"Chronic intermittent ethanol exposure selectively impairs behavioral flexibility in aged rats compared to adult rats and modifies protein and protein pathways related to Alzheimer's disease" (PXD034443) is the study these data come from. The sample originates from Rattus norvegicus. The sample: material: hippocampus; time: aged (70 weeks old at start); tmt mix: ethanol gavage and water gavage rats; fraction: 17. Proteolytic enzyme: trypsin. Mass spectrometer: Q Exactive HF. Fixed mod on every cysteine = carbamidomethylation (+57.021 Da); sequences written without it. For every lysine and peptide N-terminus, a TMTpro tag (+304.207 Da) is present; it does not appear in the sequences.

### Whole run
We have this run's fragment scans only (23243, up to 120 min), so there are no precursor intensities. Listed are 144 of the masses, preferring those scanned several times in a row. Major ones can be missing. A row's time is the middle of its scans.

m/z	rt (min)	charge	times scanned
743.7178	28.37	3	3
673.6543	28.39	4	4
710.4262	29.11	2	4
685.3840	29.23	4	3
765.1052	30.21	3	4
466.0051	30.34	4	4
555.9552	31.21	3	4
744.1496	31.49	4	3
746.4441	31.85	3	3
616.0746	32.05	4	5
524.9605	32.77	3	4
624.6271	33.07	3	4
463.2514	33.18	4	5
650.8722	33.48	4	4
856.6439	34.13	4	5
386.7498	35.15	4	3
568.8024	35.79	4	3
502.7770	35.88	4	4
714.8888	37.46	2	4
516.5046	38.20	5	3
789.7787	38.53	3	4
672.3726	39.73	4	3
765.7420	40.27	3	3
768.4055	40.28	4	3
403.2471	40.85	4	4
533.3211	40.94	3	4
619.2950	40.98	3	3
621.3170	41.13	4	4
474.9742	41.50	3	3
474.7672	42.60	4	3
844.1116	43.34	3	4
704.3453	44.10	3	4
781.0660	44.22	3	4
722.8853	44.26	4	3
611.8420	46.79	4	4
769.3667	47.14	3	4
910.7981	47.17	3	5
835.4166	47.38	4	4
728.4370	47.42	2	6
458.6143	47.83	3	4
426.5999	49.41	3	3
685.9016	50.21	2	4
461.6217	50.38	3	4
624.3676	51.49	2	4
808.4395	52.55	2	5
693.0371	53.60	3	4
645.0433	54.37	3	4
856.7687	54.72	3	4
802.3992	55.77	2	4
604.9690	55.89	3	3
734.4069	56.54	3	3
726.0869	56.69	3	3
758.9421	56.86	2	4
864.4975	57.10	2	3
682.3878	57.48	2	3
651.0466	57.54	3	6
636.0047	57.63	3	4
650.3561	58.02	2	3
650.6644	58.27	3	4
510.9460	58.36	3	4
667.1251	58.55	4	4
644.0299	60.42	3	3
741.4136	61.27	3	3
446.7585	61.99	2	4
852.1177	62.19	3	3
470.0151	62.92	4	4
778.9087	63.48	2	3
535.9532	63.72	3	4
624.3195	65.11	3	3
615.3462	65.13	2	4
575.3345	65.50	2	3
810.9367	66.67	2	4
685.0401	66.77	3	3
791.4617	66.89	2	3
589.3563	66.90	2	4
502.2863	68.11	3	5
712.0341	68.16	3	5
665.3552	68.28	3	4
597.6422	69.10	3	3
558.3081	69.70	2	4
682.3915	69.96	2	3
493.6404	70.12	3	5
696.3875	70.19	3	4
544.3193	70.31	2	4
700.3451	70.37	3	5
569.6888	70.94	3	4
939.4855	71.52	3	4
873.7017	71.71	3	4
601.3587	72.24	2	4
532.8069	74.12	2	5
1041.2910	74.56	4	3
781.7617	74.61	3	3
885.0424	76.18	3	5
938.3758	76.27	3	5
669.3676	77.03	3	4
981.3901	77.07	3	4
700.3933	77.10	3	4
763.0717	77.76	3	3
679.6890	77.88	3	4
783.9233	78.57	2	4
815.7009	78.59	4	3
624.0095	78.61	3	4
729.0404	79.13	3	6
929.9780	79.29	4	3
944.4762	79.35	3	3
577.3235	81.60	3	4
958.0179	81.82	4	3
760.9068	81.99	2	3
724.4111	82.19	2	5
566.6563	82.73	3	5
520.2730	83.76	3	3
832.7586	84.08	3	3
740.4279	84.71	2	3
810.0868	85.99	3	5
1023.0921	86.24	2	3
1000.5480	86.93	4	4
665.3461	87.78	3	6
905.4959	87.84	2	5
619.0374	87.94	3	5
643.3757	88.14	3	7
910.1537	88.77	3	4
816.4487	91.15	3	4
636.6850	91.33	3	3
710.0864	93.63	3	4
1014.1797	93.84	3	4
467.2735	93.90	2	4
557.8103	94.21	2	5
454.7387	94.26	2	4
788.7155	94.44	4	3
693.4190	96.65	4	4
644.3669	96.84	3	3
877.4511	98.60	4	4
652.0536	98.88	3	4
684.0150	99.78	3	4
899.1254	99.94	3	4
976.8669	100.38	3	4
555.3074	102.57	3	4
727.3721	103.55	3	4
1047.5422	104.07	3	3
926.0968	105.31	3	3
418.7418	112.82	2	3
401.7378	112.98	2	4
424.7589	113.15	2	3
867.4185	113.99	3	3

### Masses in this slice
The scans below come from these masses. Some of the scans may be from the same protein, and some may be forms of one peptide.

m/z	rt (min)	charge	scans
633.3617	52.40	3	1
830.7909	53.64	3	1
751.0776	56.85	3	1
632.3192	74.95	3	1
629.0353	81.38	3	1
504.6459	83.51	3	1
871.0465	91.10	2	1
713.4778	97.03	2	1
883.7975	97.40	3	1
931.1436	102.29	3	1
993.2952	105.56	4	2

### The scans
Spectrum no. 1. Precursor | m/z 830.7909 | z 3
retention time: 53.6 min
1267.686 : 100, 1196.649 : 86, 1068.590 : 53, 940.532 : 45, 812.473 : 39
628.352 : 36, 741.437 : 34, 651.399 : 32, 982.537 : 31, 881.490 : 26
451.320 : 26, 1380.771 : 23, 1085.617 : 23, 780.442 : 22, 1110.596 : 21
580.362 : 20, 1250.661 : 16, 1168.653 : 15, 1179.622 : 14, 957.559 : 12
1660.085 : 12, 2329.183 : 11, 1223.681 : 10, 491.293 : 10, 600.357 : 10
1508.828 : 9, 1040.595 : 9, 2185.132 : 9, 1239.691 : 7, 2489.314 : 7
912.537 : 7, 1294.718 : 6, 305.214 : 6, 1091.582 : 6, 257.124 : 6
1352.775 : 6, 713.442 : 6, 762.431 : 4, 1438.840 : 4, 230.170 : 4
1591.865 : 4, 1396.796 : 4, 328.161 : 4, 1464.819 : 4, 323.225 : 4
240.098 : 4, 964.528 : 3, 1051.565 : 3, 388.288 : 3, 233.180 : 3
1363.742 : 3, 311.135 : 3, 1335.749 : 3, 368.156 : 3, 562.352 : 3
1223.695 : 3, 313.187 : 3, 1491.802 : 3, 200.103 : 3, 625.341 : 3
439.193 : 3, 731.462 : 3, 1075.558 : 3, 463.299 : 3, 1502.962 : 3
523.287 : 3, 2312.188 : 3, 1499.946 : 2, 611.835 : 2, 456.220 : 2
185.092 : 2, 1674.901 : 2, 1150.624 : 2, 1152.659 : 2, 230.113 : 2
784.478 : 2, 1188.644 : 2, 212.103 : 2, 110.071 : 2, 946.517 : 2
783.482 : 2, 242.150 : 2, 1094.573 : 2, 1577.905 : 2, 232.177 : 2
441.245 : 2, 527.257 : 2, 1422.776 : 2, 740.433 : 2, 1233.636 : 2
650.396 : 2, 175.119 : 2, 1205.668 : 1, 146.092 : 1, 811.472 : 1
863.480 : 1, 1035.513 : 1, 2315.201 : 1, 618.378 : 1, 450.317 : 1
Top candidate: WHLAQQQAIQTTEAEK (prob. 0.99)
Protein: Switching B-cell complex subunit SWAP70 (Swap70, D3ZRE7)
Fragment annotation: 1267.686 (b8), 1196.649 (b7), 1068.590 (b6), 940.532 (b5), 812.473 (b4), 628.352 (b2), 741.437 (b3), 651.399 (y3), 982.537 (y6), 881.490 (y5), 451.320 (y1), 1380.771 (b9), 780.442 (y4), 1110.596 (y7), 580.362 (y2), 1250.661 (b8-NH3), 1168.653 (a7), 1179.622 (b7-NH3), 1223.681 (y8), 491.293 (b1), 600.357 (a2), 1508.828 (b10), 1040.595 (a6), 1239.691 (a8), 912.537 (a5), 1294.718 (y9), 305.214 (intact tag), 257.124 (internal-QQ), 1352.775 (a9), 713.442 (a3), 762.431 (y4-H2O), 1591.865 (b11-H2O), 328.161 (internal-AQQ), 964.528 (y6-H2O), 1051.565 (b6-NH3), 1363.742 (b9-NH3), 562.352 (y2-H2O), 313.187 (internal-LAQ), 1491.802 (b10-NH3), 200.103 (internal-AQ), 625.341 (b8-H2O^2), 463.299 (a1), 456.220 (internal-AQQQ), 230.113 (internal-QT), 784.478 (a4), 212.103 (internal-QT-H2O), 110.071 (immonium H), 242.150 (internal-IQ), 441.245 (y5^2), 1422.776 (y10), 1205.668 (y8-H2O), 863.480 (y5-H2O)

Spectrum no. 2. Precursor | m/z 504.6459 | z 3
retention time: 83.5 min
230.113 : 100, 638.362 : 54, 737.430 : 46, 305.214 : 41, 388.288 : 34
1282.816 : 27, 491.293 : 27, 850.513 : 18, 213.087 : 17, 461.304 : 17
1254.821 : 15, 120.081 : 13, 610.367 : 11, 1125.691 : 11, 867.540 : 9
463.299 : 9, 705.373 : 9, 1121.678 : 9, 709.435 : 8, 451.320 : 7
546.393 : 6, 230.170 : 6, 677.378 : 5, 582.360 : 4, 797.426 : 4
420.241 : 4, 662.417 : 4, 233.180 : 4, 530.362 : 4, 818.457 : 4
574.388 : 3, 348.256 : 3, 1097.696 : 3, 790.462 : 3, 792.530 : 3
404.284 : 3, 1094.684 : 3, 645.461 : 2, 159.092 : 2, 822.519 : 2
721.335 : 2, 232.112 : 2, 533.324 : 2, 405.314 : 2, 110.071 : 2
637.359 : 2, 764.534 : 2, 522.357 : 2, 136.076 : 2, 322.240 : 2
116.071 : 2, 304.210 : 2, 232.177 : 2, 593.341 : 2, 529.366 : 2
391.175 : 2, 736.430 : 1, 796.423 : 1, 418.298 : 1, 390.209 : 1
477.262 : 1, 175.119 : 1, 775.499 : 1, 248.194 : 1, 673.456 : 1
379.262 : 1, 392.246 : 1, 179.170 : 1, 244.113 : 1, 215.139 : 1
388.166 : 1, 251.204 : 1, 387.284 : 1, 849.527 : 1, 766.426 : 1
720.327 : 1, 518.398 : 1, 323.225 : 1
Top candidate: WFVLKPN (prob. 0.95)
Protein: Switching B-cell complex subunit SWAP70 (Swap70, D3ZRE7)
Fragment annotation: 230.113 (y2), 638.362 (b2), 737.430 (b3), 305.214 (intact tag), 1282.816 (b5), 491.293 (b1), 850.513 (b4), 213.087 (y2-NH3), 1254.821 (a5), 120.081 (immonium F), 610.367 (a2), 463.299 (a1), 709.435 (a3), 546.393 (internal-LK), 662.417 (y3), 530.362 (internal-KP), 792.530 (internal-FVLK), 645.461 (internal-VLK), 159.092 (immonium W), 822.519 (a4), 775.499 (y4), 518.398 (internal-LK-CO)

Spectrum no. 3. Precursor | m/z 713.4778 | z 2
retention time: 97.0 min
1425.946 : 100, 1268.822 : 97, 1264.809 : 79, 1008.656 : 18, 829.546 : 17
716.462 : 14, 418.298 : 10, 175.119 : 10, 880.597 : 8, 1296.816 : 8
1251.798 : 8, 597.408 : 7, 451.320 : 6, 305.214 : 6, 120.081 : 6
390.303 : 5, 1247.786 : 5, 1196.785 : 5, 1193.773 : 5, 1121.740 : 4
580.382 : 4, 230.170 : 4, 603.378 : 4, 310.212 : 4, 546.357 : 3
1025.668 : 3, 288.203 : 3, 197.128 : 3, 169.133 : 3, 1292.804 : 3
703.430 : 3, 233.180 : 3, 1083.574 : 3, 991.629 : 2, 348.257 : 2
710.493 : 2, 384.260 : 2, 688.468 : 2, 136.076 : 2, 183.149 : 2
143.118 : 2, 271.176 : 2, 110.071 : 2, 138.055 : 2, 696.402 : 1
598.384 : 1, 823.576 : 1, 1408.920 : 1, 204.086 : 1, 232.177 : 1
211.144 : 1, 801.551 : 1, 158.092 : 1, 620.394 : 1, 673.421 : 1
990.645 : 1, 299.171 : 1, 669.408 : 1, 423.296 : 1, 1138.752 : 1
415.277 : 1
Top candidate: IQGLIPVLLR (prob. 0.99)
Protein: Atypical kinase COQ8B, mitochondrial (Coq8b, Q6AY19)
Fragment annotation: 1425.946 (precursor), 1008.656 (y9), 829.546 (b5), 716.462 (b4), 418.298 (b1), 175.119 (y1), 880.597 (y8), 597.408 (y5), 305.214 (intact tag), 390.303 (a1), 580.382 (y5-NH3), 603.378 (b3), 310.212 (internal-IPV), 546.357 (b2), 1025.668 (b7), 288.203 (y2), 991.629 (y9-NH3), 710.493 (y6), 384.260 (y3-NH3), 688.468 (a4), 271.176 (y2-NH3), 823.576 (y7), 801.551 (a5), 158.092 (y1-NH3), 299.171 (internal-QGL), 423.296 (internal-LIPV), 1138.752 (b8)

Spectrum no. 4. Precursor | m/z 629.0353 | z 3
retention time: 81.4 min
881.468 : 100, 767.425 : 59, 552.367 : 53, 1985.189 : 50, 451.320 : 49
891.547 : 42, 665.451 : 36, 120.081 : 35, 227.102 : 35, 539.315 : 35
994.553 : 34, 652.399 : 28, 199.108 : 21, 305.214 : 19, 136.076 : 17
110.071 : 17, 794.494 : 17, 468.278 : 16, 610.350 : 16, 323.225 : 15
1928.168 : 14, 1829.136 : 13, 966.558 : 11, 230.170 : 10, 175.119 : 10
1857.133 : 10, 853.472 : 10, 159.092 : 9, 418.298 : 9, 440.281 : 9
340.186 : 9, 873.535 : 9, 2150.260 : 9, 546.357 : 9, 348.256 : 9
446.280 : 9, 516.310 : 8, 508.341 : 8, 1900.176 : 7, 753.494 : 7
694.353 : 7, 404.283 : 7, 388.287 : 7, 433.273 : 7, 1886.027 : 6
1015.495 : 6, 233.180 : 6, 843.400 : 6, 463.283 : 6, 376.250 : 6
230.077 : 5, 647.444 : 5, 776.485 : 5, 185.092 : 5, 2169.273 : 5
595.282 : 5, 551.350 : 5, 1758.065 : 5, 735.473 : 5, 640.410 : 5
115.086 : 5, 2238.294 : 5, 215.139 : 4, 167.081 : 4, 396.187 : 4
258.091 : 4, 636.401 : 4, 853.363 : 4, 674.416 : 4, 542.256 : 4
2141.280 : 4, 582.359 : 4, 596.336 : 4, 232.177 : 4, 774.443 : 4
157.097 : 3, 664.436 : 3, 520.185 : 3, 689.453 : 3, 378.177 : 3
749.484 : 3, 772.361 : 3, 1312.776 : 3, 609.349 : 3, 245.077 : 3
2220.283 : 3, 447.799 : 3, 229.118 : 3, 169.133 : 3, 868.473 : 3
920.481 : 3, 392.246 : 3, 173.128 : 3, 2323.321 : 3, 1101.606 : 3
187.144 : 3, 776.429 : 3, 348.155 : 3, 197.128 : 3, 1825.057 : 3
Top candidate: YALDNLPELTK (prob. 0.99)
Protein: Leucine-rich repeat neuronal protein 1 (Lrrn1, Q32Q07)
Fragment annotation: 881.468 (b5), 767.425 (b4), 552.367 (y2), 451.320 (y1), 891.547 (y5), 665.451 (y3), 227.102 (internal-PE), 539.315 (b2), 994.553 (b6), 652.399 (b3), 199.108 (internal-PE-CO), 305.214 (intact tag), 136.076 (immonium Y), 794.494 (y4), 468.278 (b1), 966.558 (a6), 853.472 (a5), 440.281 (a1), 340.186 (internal-LPE), 873.535 (y5-H2O), 446.280 (y5^2), 230.077 (internal-DN), 647.444 (y3-H2O), 776.485 (y4-H2O), 215.139 (internal-LT), 229.118 (internal-LD), 187.144 (internal-LT-CO), 197.128 (internal-LT-H2O)

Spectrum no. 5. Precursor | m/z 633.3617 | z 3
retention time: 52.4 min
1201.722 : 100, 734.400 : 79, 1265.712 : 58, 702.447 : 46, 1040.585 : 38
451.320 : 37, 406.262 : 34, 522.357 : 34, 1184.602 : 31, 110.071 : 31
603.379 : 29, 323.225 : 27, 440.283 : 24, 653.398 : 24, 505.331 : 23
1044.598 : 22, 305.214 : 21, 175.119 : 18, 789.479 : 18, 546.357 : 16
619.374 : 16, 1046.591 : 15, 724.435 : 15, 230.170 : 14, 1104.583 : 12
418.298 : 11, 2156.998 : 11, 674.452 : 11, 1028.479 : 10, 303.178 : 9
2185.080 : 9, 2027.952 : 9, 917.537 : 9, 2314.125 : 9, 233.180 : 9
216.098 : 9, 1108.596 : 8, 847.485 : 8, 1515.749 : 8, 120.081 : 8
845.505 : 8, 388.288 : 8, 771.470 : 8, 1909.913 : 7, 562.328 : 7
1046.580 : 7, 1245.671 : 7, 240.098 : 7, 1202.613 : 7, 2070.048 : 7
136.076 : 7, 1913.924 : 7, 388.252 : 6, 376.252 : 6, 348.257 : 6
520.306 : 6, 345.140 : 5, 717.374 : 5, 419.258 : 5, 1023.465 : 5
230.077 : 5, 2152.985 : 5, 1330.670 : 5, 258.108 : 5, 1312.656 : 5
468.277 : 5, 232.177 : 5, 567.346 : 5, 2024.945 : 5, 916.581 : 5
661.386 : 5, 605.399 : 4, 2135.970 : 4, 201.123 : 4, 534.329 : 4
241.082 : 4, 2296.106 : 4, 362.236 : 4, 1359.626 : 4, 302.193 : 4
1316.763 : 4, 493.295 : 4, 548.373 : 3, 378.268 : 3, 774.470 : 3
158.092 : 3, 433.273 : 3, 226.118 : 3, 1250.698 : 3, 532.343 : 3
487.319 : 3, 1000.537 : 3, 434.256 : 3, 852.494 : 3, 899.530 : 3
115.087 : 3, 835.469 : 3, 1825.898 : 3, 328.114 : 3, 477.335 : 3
Top candidate: LQGVSQEQAMAK (prob. 0.99)
Protein: Unconventional myosin-X (Myo10, D3ZJP6)
Fragment annotation: 702.447 (b4), 451.320 (y1), 522.357 (y2), 603.379 (b3), 653.398 (y3), 505.331 (y2-NH3), 305.214 (intact tag), 789.479 (b5), 546.357 (b2), 724.435 (y4), 418.298 (b1), 674.452 (a4), 917.537 (b6), 771.470 (b5-H2O), 1046.580 (b7), 1245.671 (b9), 345.140 (internal-SQE), 852.494 (y5), 899.530 (b6-H2O), 835.469 (y5-NH3)

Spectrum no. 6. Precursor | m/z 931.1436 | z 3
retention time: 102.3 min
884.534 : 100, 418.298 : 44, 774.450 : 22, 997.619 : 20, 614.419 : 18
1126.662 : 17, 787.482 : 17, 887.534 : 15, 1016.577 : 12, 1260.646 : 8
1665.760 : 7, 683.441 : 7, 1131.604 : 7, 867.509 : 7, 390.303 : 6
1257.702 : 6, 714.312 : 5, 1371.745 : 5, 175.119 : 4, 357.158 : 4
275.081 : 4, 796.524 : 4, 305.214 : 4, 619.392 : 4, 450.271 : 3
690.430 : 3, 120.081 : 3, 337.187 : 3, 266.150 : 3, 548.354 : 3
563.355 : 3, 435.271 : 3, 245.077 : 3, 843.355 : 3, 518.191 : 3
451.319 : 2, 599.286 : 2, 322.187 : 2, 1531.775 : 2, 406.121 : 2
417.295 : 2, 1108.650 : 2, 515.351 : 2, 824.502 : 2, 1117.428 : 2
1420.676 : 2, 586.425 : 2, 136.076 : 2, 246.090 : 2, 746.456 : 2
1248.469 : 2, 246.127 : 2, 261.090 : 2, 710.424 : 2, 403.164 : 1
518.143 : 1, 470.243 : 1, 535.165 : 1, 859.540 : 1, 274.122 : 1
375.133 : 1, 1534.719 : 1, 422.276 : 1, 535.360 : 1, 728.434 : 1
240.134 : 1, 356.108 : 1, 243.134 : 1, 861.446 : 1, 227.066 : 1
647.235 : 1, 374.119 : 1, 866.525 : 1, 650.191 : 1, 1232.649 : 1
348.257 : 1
Top candidate: IPVCIEDECNMELPPAALLFR (prob. 0.99)
Protein: Family with sequence similarity 120 member C (Fam120c, A0A8I6A052)
Fragment annotation: 884.534 (y8), 418.298 (b1), 774.450 (b4), 997.619 (y9), 614.419 (b3), 1126.662 (y10), 787.482 (y7), 887.534 (b5), 1016.577 (b6), 1260.646 (b8), 1665.760 (b11), 1131.604 (b7), 867.509 (y8-NH3), 390.303 (a1), 1257.702 (y11), 714.312 (internal-PVCIED), 1371.745 (y12), 175.119 (y1), 357.158 (internal-PVC), 275.081 (internal-CN), 305.214 (intact tag), 619.392 (y5), 450.271 (internal-PPAAL), 690.430 (y6), 120.081 (immonium F), 337.187 (internal-PPAA), 266.150 (internal-PPA), 548.354 (y4), 563.355 (internal-PPAALL), 435.271 (y3), 245.077 (internal-ED), 518.191 (internal-CIED), 599.286 (internal-PVCIE), 322.187 (y2), 1531.775 (y13), 406.121 (internal-CNM), 1108.650 (y10-H2O), 515.351 (b2), 1420.676 (b9), 586.425 (a3), 246.090 (internal-NM), 746.456 (a4), 246.127 (internal-CI-CO), 261.090 (internal-ME), 403.164 (internal-CIE), 470.243 (internal-PVCI), 535.165 (internal-ECNM), 859.540 (a5), 274.122 (internal-CI), 375.133 (internal-NME), 1534.719 (b10), 240.134 (internal-PAA), 356.108 (internal-EDE-H2O), 243.134 (internal-IE), 227.066 (internal-ED-H2O), 374.119 (internal-EDE), 1232.649 (a8)

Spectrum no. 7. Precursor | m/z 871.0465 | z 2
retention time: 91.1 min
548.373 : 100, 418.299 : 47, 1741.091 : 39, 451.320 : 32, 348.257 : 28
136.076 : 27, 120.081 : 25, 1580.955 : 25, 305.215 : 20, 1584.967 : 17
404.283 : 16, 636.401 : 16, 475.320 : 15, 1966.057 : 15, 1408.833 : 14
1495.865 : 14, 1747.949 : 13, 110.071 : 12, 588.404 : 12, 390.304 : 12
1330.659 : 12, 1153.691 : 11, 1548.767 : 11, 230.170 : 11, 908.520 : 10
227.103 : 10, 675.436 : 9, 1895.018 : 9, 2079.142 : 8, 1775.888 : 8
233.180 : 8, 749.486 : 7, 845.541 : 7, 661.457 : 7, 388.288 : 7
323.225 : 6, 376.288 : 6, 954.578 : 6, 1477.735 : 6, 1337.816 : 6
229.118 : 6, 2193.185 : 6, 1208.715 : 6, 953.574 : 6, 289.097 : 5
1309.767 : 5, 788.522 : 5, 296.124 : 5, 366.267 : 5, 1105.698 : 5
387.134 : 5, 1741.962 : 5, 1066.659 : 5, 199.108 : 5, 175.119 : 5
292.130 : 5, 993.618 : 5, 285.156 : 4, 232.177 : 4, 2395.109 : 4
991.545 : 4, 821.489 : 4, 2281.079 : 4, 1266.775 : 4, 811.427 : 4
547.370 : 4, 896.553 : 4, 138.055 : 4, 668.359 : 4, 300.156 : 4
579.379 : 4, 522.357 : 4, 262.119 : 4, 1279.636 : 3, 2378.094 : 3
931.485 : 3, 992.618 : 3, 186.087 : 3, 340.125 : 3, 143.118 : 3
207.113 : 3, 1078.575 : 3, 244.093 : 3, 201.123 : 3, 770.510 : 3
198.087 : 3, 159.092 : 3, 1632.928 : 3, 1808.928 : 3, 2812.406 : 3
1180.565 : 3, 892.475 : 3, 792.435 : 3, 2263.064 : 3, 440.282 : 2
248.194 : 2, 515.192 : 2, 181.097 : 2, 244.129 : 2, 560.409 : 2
Top candidate: VAISLGFLGGAK (prob. 0.99)
Protein: Iron-sulfur clusters transporter ABCB7, mitochondrial (Abcb7, Q704E8)
Fragment annotation: 1741.091 (precursor), 451.320 (y1), 120.081 (immonium F), 305.215 (intact tag), 404.283 (b1), 636.401 (y4), 475.320 (b2), 588.404 (b3), 1153.691 (y9), 675.436 (b4), 749.486 (y5), 845.541 (b6), 376.288 (a1), 954.578 (y7+i), 1337.816 (y11), 953.574 (y7), 788.522 (b5), 1105.698 (b8), 1066.659 (y8), 1266.775 (y10), 896.553 (y6), 579.379 (y3), 522.357 (y2), 992.618 (b7), 186.087 (internal-GGA), 770.510 (b5-H2O), 560.409 (a3)

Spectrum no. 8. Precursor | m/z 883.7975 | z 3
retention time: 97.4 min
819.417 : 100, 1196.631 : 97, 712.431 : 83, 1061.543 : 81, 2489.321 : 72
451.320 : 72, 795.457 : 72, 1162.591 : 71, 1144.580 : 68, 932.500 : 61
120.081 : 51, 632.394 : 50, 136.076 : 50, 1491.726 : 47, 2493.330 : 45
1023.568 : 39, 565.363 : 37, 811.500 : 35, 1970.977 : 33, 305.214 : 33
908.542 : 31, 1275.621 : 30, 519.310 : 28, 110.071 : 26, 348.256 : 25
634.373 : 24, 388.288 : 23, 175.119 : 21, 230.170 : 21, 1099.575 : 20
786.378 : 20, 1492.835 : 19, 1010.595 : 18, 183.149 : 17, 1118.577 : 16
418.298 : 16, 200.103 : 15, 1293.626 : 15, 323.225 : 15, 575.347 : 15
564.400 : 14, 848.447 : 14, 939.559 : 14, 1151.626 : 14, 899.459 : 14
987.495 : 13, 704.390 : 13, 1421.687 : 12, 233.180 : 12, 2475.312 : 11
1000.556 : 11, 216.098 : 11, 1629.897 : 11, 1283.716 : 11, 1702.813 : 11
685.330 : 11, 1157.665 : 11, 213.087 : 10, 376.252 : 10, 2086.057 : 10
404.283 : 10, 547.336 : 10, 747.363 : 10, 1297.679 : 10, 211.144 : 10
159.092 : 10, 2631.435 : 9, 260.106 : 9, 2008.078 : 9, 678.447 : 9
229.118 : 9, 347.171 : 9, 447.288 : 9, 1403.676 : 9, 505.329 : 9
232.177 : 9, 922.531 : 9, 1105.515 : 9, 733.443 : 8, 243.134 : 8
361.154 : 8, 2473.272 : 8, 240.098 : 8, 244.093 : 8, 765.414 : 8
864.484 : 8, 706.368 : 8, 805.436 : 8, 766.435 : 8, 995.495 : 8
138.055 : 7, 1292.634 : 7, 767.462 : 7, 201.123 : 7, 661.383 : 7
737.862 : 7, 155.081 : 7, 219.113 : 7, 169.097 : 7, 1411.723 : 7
Top candidate: VDIYLDQSNTPLSLTFEAYR (prob. 0.99)
Protein: Pleckstrin homology domain-containing family G member 5 (Plekhg5, Q6RFZ7)
Fragment annotation: 1196.631 (y10), 795.457 (b4), 120.081 (immonium F), 632.394 (b3), 136.076 (immonium Y), 1023.568 (b6), 305.214 (intact tag), 908.542 (b5), 519.310 (b2), 175.119 (y1), 1099.575 (y9), 786.378 (y6), 1151.626 (b7), 899.459 (y7), 685.330 (y5), 404.283 (b1), 1297.679 (y11), 706.368 (y12^2), 767.462 (a4), 1411.723 (y12)

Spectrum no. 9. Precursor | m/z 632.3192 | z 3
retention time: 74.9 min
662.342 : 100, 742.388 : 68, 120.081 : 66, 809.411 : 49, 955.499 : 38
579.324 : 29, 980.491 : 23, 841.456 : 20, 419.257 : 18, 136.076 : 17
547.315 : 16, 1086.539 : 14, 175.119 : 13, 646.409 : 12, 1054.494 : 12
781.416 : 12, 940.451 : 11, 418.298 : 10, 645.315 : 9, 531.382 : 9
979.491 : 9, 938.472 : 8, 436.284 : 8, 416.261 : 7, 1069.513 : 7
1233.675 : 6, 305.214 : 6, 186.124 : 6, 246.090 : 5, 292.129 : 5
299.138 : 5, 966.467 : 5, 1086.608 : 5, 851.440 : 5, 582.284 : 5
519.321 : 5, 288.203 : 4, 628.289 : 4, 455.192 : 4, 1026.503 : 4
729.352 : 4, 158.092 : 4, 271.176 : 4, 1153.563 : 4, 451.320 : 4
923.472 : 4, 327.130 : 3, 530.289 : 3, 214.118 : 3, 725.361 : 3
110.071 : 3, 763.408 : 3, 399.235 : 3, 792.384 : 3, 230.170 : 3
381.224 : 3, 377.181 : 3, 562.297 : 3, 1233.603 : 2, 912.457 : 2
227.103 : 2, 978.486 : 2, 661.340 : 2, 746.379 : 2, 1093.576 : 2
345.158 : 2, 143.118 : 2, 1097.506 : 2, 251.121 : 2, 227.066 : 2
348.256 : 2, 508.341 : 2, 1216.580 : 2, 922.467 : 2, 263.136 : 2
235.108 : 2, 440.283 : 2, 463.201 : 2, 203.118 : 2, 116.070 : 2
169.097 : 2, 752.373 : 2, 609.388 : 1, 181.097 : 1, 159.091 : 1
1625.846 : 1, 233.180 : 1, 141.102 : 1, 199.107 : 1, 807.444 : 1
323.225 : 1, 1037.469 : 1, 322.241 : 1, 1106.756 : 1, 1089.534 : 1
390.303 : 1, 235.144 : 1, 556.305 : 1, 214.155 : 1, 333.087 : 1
Top candidate: NQDFMNVYYQIR (prob. 0.99)
Protein: Exocyst complex component 7 (Exoc7, O54922)
Fragment annotation: 662.342 (b3), 742.388 (y5), 120.081 (immonium F), 809.411 (b4), 955.499 (y7), 579.324 (y4), 841.456 (y6), 419.257 (b1), 136.076 (immonium Y), 547.315 (b2), 1086.539 (y8), 175.119 (y1), 1054.494 (b6), 781.416 (a4), 940.451 (b5), 645.315 (b3-NH3), 938.472 (y7-NH3), 416.261 (y3), 1069.513 (y8-NH3), 305.214 (intact tag), 186.124 (internal-NV-CO), 246.090 (internal-MN), 292.129 (internal-YQ), 519.321 (a2), 288.203 (y2), 455.192 (internal-YYQ), 1026.503 (a6), 158.092 (y1-NH3), 271.176 (y2-NH3), 1153.563 (b7), 530.289 (b2-NH3), 214.118 (internal-NV), 725.361 (y5-NH3), 399.235 (y3-NH3), 792.384 (b4-NH3), 377.181 (internal-NVY), 562.297 (y4-NH3), 1233.603 (y9), 912.457 (a5), 345.158 (internal-MNV), 1216.580 (y9-NH3), 263.136 (internal-VY), 1037.469 (b6-NH3), 235.144 (internal-VY-CO)

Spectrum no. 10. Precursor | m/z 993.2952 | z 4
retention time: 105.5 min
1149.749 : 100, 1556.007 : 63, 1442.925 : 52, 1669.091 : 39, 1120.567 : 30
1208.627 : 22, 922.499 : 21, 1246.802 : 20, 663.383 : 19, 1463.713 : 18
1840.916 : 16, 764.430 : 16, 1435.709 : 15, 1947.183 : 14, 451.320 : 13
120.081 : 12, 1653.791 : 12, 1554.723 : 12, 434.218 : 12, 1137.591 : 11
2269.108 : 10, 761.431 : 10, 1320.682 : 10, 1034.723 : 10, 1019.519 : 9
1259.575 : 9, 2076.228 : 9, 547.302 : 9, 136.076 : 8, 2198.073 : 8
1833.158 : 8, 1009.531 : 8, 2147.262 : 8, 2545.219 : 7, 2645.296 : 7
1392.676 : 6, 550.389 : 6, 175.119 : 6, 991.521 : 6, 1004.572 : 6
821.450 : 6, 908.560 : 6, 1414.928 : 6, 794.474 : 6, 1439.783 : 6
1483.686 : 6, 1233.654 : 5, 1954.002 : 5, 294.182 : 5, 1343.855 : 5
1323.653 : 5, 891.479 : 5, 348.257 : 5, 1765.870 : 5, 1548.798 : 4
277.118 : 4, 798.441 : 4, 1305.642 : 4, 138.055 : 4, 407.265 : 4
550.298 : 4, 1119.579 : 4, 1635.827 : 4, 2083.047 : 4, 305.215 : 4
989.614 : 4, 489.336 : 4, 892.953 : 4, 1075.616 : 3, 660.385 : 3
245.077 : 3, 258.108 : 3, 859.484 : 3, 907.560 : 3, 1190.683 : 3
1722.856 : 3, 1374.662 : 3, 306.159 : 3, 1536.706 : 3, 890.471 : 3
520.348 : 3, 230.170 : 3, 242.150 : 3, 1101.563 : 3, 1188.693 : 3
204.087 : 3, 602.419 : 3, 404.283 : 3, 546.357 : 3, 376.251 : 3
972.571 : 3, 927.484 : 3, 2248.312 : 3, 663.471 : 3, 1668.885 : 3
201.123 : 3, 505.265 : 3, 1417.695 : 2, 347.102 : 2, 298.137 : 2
Top candidate: AILKDPPVILYDEATSSLDSITEETILGAMR (prob. 0.99)
Protein: Iron-sulfur clusters transporter ABCB7, mitochondrial (Abcb7, Q704E8)
Fragment annotation: 1149.749 (b5), 1556.007 (b9), 1442.925 (b8), 1669.091 (b10), 1120.567 (y10), 1246.802 (b6), 1435.709 (y13), 1947.183 (b12), 434.218 (y4), 761.431 (y7), 1320.682 (y12), 1034.723 (b4), 1019.519 (y9), 2076.228 (b13), 547.302 (y5), 136.076 (immonium Y), 2147.262 (b14), 175.119 (y1), 1414.928 (a8), 1233.654 (y11), 294.182 (internal-PPV), 1343.855 (b7), 348.257 (a1), 1548.798 (y14), 1305.642 (y24-NH3^2), 407.265 (internal-PPVI), 1635.827 (y15), 305.215 (intact tag), 489.336 (b2), 660.385 (y6), 245.077 (internal-DE), 1722.856 (y16), 306.159 (y2), 890.471 (y8), 520.348 (internal-PPVIL), 242.150 (internal-LGA), 602.419 (b3), 376.251 (b1), 2248.312 (b15), 201.123 (internal-SL), 505.265 (internal-ILYD), 1417.695 (y13-H2O)

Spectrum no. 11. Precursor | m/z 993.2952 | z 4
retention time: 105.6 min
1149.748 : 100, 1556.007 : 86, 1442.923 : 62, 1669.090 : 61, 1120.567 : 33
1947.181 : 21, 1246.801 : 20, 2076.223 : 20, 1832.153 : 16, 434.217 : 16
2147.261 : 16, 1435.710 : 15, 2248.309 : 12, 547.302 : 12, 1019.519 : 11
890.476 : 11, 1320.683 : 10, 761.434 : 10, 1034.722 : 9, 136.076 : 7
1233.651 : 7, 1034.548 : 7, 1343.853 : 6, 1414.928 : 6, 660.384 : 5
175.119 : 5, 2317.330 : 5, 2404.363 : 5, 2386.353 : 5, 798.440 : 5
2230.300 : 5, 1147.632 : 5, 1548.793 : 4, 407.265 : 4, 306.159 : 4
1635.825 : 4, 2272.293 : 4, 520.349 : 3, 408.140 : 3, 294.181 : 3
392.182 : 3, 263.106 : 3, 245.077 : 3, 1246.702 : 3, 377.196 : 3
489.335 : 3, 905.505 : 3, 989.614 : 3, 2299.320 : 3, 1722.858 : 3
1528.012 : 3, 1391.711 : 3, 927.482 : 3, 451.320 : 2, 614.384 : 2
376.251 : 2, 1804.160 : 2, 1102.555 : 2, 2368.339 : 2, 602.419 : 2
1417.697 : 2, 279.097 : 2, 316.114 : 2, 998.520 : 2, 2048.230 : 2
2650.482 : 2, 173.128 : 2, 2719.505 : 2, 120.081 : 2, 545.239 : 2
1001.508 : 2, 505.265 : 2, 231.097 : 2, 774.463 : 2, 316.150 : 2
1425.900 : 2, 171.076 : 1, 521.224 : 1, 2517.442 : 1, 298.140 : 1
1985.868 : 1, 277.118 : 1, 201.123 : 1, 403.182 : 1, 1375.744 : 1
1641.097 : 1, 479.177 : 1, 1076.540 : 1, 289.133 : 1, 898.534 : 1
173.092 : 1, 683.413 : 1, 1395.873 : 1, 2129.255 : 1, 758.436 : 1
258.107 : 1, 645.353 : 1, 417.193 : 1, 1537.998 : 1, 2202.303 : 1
The same precursor as scan 10 and at about the same time. Recurring here: scan 10's y9, y10, y11, y12, y13, y14, y15 and y16.
Top candidate: AILKDPPVILYDEATSSLDSITEETILGAMR (prob. 0.99)
Protein: Iron-sulfur clusters transporter ABCB7, mitochondrial (Abcb7, Q704E8)
Fragment annotation: 1149.748 (b5), 1556.007 (b9), 1442.923 (b8), 1669.090 (b10), 1120.567 (y10), 1947.181 (b12), 1246.801 (b6), 2076.223 (b13), 1832.153 (b11), 434.217 (y4), 2147.261 (b14), 1435.710 (y13), 2248.309 (b15), 547.302 (y5), 1019.519 (y9), 890.476 (y8), 1320.683 (y12), 761.434 (y7), 1034.722 (b4), 136.076 (immonium Y), 1233.651 (y11), 1343.853 (b7), 1414.928 (a8), 660.384 (y6), 175.119 (y1), 2317.330 (b16-H2O), 2404.363 (b17-H2O), 2230.300 (b15-H2O), 1548.793 (y14), 407.265 (internal-PPVI), 306.159 (y2), 1635.825 (y15), 520.349 (internal-PPVIL), 408.140 (internal-YDE), 294.181 (internal-PPV), 392.182 (internal-LYD), 245.077 (internal-DE), 377.196 (y3), 489.335 (b2), 1722.858 (y16), 1528.012 (a9), 376.251 (b1), 1804.160 (a11), 1102.555 (y10-H2O), 602.419 (b3), 1417.697 (y13-H2O), 279.097 (internal-YD), 316.114 (internal-DEA), 2048.230 (a13), 2650.482 (b19), 173.128 (internal-SL-CO), 2719.505 (b20-H2O), 1001.508 (y9-H2O), 505.265 (internal-ILYD), 231.097 (internal-TE), 316.150 (internal-SLD), 1425.900 (b8-NH3), 521.224 (internal-LYDE), 2517.442 (b18-H2O), 298.140 (internal-SLD-H2O), 201.123 (internal-SL), 403.182 (internal-SSLD), 1641.097 (a10), 479.177 (internal-YDEA), 289.133 (y2-NH3), 173.092 (internal-AT), 683.413 (internal-PPVILY), 2129.255 (b14-H2O), 417.193 (y4-NH3), 1537.998 (b9-H2O)

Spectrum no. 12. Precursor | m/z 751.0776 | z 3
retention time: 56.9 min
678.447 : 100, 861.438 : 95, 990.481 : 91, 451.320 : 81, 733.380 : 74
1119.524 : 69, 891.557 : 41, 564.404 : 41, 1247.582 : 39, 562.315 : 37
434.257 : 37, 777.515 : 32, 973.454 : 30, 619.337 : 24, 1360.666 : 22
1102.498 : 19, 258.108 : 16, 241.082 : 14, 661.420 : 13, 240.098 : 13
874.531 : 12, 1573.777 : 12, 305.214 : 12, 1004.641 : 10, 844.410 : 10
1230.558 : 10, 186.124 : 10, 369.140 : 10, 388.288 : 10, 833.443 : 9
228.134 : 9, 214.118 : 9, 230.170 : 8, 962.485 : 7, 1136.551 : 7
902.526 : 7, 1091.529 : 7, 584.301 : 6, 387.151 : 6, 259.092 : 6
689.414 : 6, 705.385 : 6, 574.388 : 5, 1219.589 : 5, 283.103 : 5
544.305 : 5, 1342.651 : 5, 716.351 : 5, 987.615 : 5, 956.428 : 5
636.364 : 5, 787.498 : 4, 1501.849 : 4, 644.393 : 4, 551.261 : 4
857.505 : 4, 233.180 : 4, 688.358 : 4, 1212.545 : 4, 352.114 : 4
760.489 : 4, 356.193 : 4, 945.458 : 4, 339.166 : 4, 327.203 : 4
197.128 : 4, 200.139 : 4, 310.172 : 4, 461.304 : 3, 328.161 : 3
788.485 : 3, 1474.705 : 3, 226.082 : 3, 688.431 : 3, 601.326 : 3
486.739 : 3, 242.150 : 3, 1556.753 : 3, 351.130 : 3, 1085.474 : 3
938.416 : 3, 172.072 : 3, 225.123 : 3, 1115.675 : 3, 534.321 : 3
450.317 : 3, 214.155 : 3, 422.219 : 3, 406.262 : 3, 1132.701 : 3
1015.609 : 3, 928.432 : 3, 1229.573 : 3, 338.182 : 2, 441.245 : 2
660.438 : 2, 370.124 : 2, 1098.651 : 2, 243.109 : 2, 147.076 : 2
Top candidate: EQGNQEEQLNVNLK (prob. 0.99)
Protein: Basal cell adhesion molecule (Bcam, Q9ESS6)
Fragment annotation: 678.447 (y3), 861.438 (b5), 990.481 (b6), 451.320 (y1), 733.380 (b4), 1119.524 (b7), 891.557 (y5), 564.404 (y2), 1247.582 (b8), 562.315 (b2), 434.257 (b1), 777.515 (y4), 973.454 (b6-NH3), 619.337 (b3), 1360.666 (b9), 1102.498 (b7-NH3), 258.108 (internal-QE), 241.082 (internal-EE-H2O), 661.420 (y3-NH3), 240.098 (internal-QE-H2O), 874.531 (y5-NH3), 1573.777 (b11), 305.214 (intact tag), 1004.641 (y6), 844.410 (b5-NH3), 1230.558 (b8-NH3), 186.124 (internal-NV-CO), 369.140 (internal-QEE-H2O), 833.443 (a5), 228.134 (internal-LN), 214.118 (internal-NV), 962.485 (a6), 1091.529 (a7), 387.151 (internal-QEE), 259.092 (internal-EE), 705.385 (a4), 1219.589 (a8), 544.305 (b2-H2O), 1342.651 (b9-H2O), 716.351 (b4-NH3), 987.615 (y6-NH3), 760.489 (y4-NH3), 356.193 (internal-QLN), 327.203 (internal-LNV), 200.139 (internal-LN-CO), 328.161 (internal-NVN), 1474.705 (b10), 601.326 (b3-H2O), 242.150 (internal-QL), 1556.753 (b11-NH3), 172.072 (internal-GN), 1115.675 (y7-NH3), 534.321 (a2), 214.155 (internal-QL-CO), 406.262 (a1), 1132.701 (y7), 1229.573 (b8-H2O), 441.245 (internal-LNVN), 660.438 (y3-H2O), 243.109 (internal-NQ)

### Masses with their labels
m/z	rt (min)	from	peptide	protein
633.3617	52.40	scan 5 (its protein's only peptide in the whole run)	LQGVSQEQAMAK	Myo10 (rests on one peptide)
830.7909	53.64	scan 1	WHLAQQQAIQTTEAEK	Swap70
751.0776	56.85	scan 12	EQGNQEEQLNVNLK	Bcam
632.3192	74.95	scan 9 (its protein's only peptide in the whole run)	NQDFMNVYYQIR	Exoc7 (rests on one peptide)
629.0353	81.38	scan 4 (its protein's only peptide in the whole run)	YALDNLPELTK	Lrrn1 (rests on one peptide)
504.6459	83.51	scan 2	WFVLKPN	Swap70
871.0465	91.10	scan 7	VAISLGFLGGAK	Abcb7
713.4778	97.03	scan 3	IQGLIPVLLR	Coq8b
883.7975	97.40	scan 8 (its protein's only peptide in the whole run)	VDIYLDQSNTPLSLTFEAYR	Plekhg5 (rests on one peptide)
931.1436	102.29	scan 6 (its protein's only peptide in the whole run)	IPVCIEDECNMELPPAALLFR	Fam120c (rests on one peptide)
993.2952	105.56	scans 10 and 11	AILKDPPVILYDEATSSLDSITEETILGAMR	Abcb7

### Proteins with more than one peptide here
- Scans 1 and 2: 2 peptides of Switching B-cell complex subunit SWAP70 (Swap70, D3ZRE7). These scans cover residues 231-237 and 503-518 of its 621 residues.
- Scans 7, 10 and 11: 2 peptides of Iron-sulfur clusters transporter ABCB7, mitochondrial (Abcb7, Q704E8). These scans cover residues 140-151 and 622-652 of its 752 residues.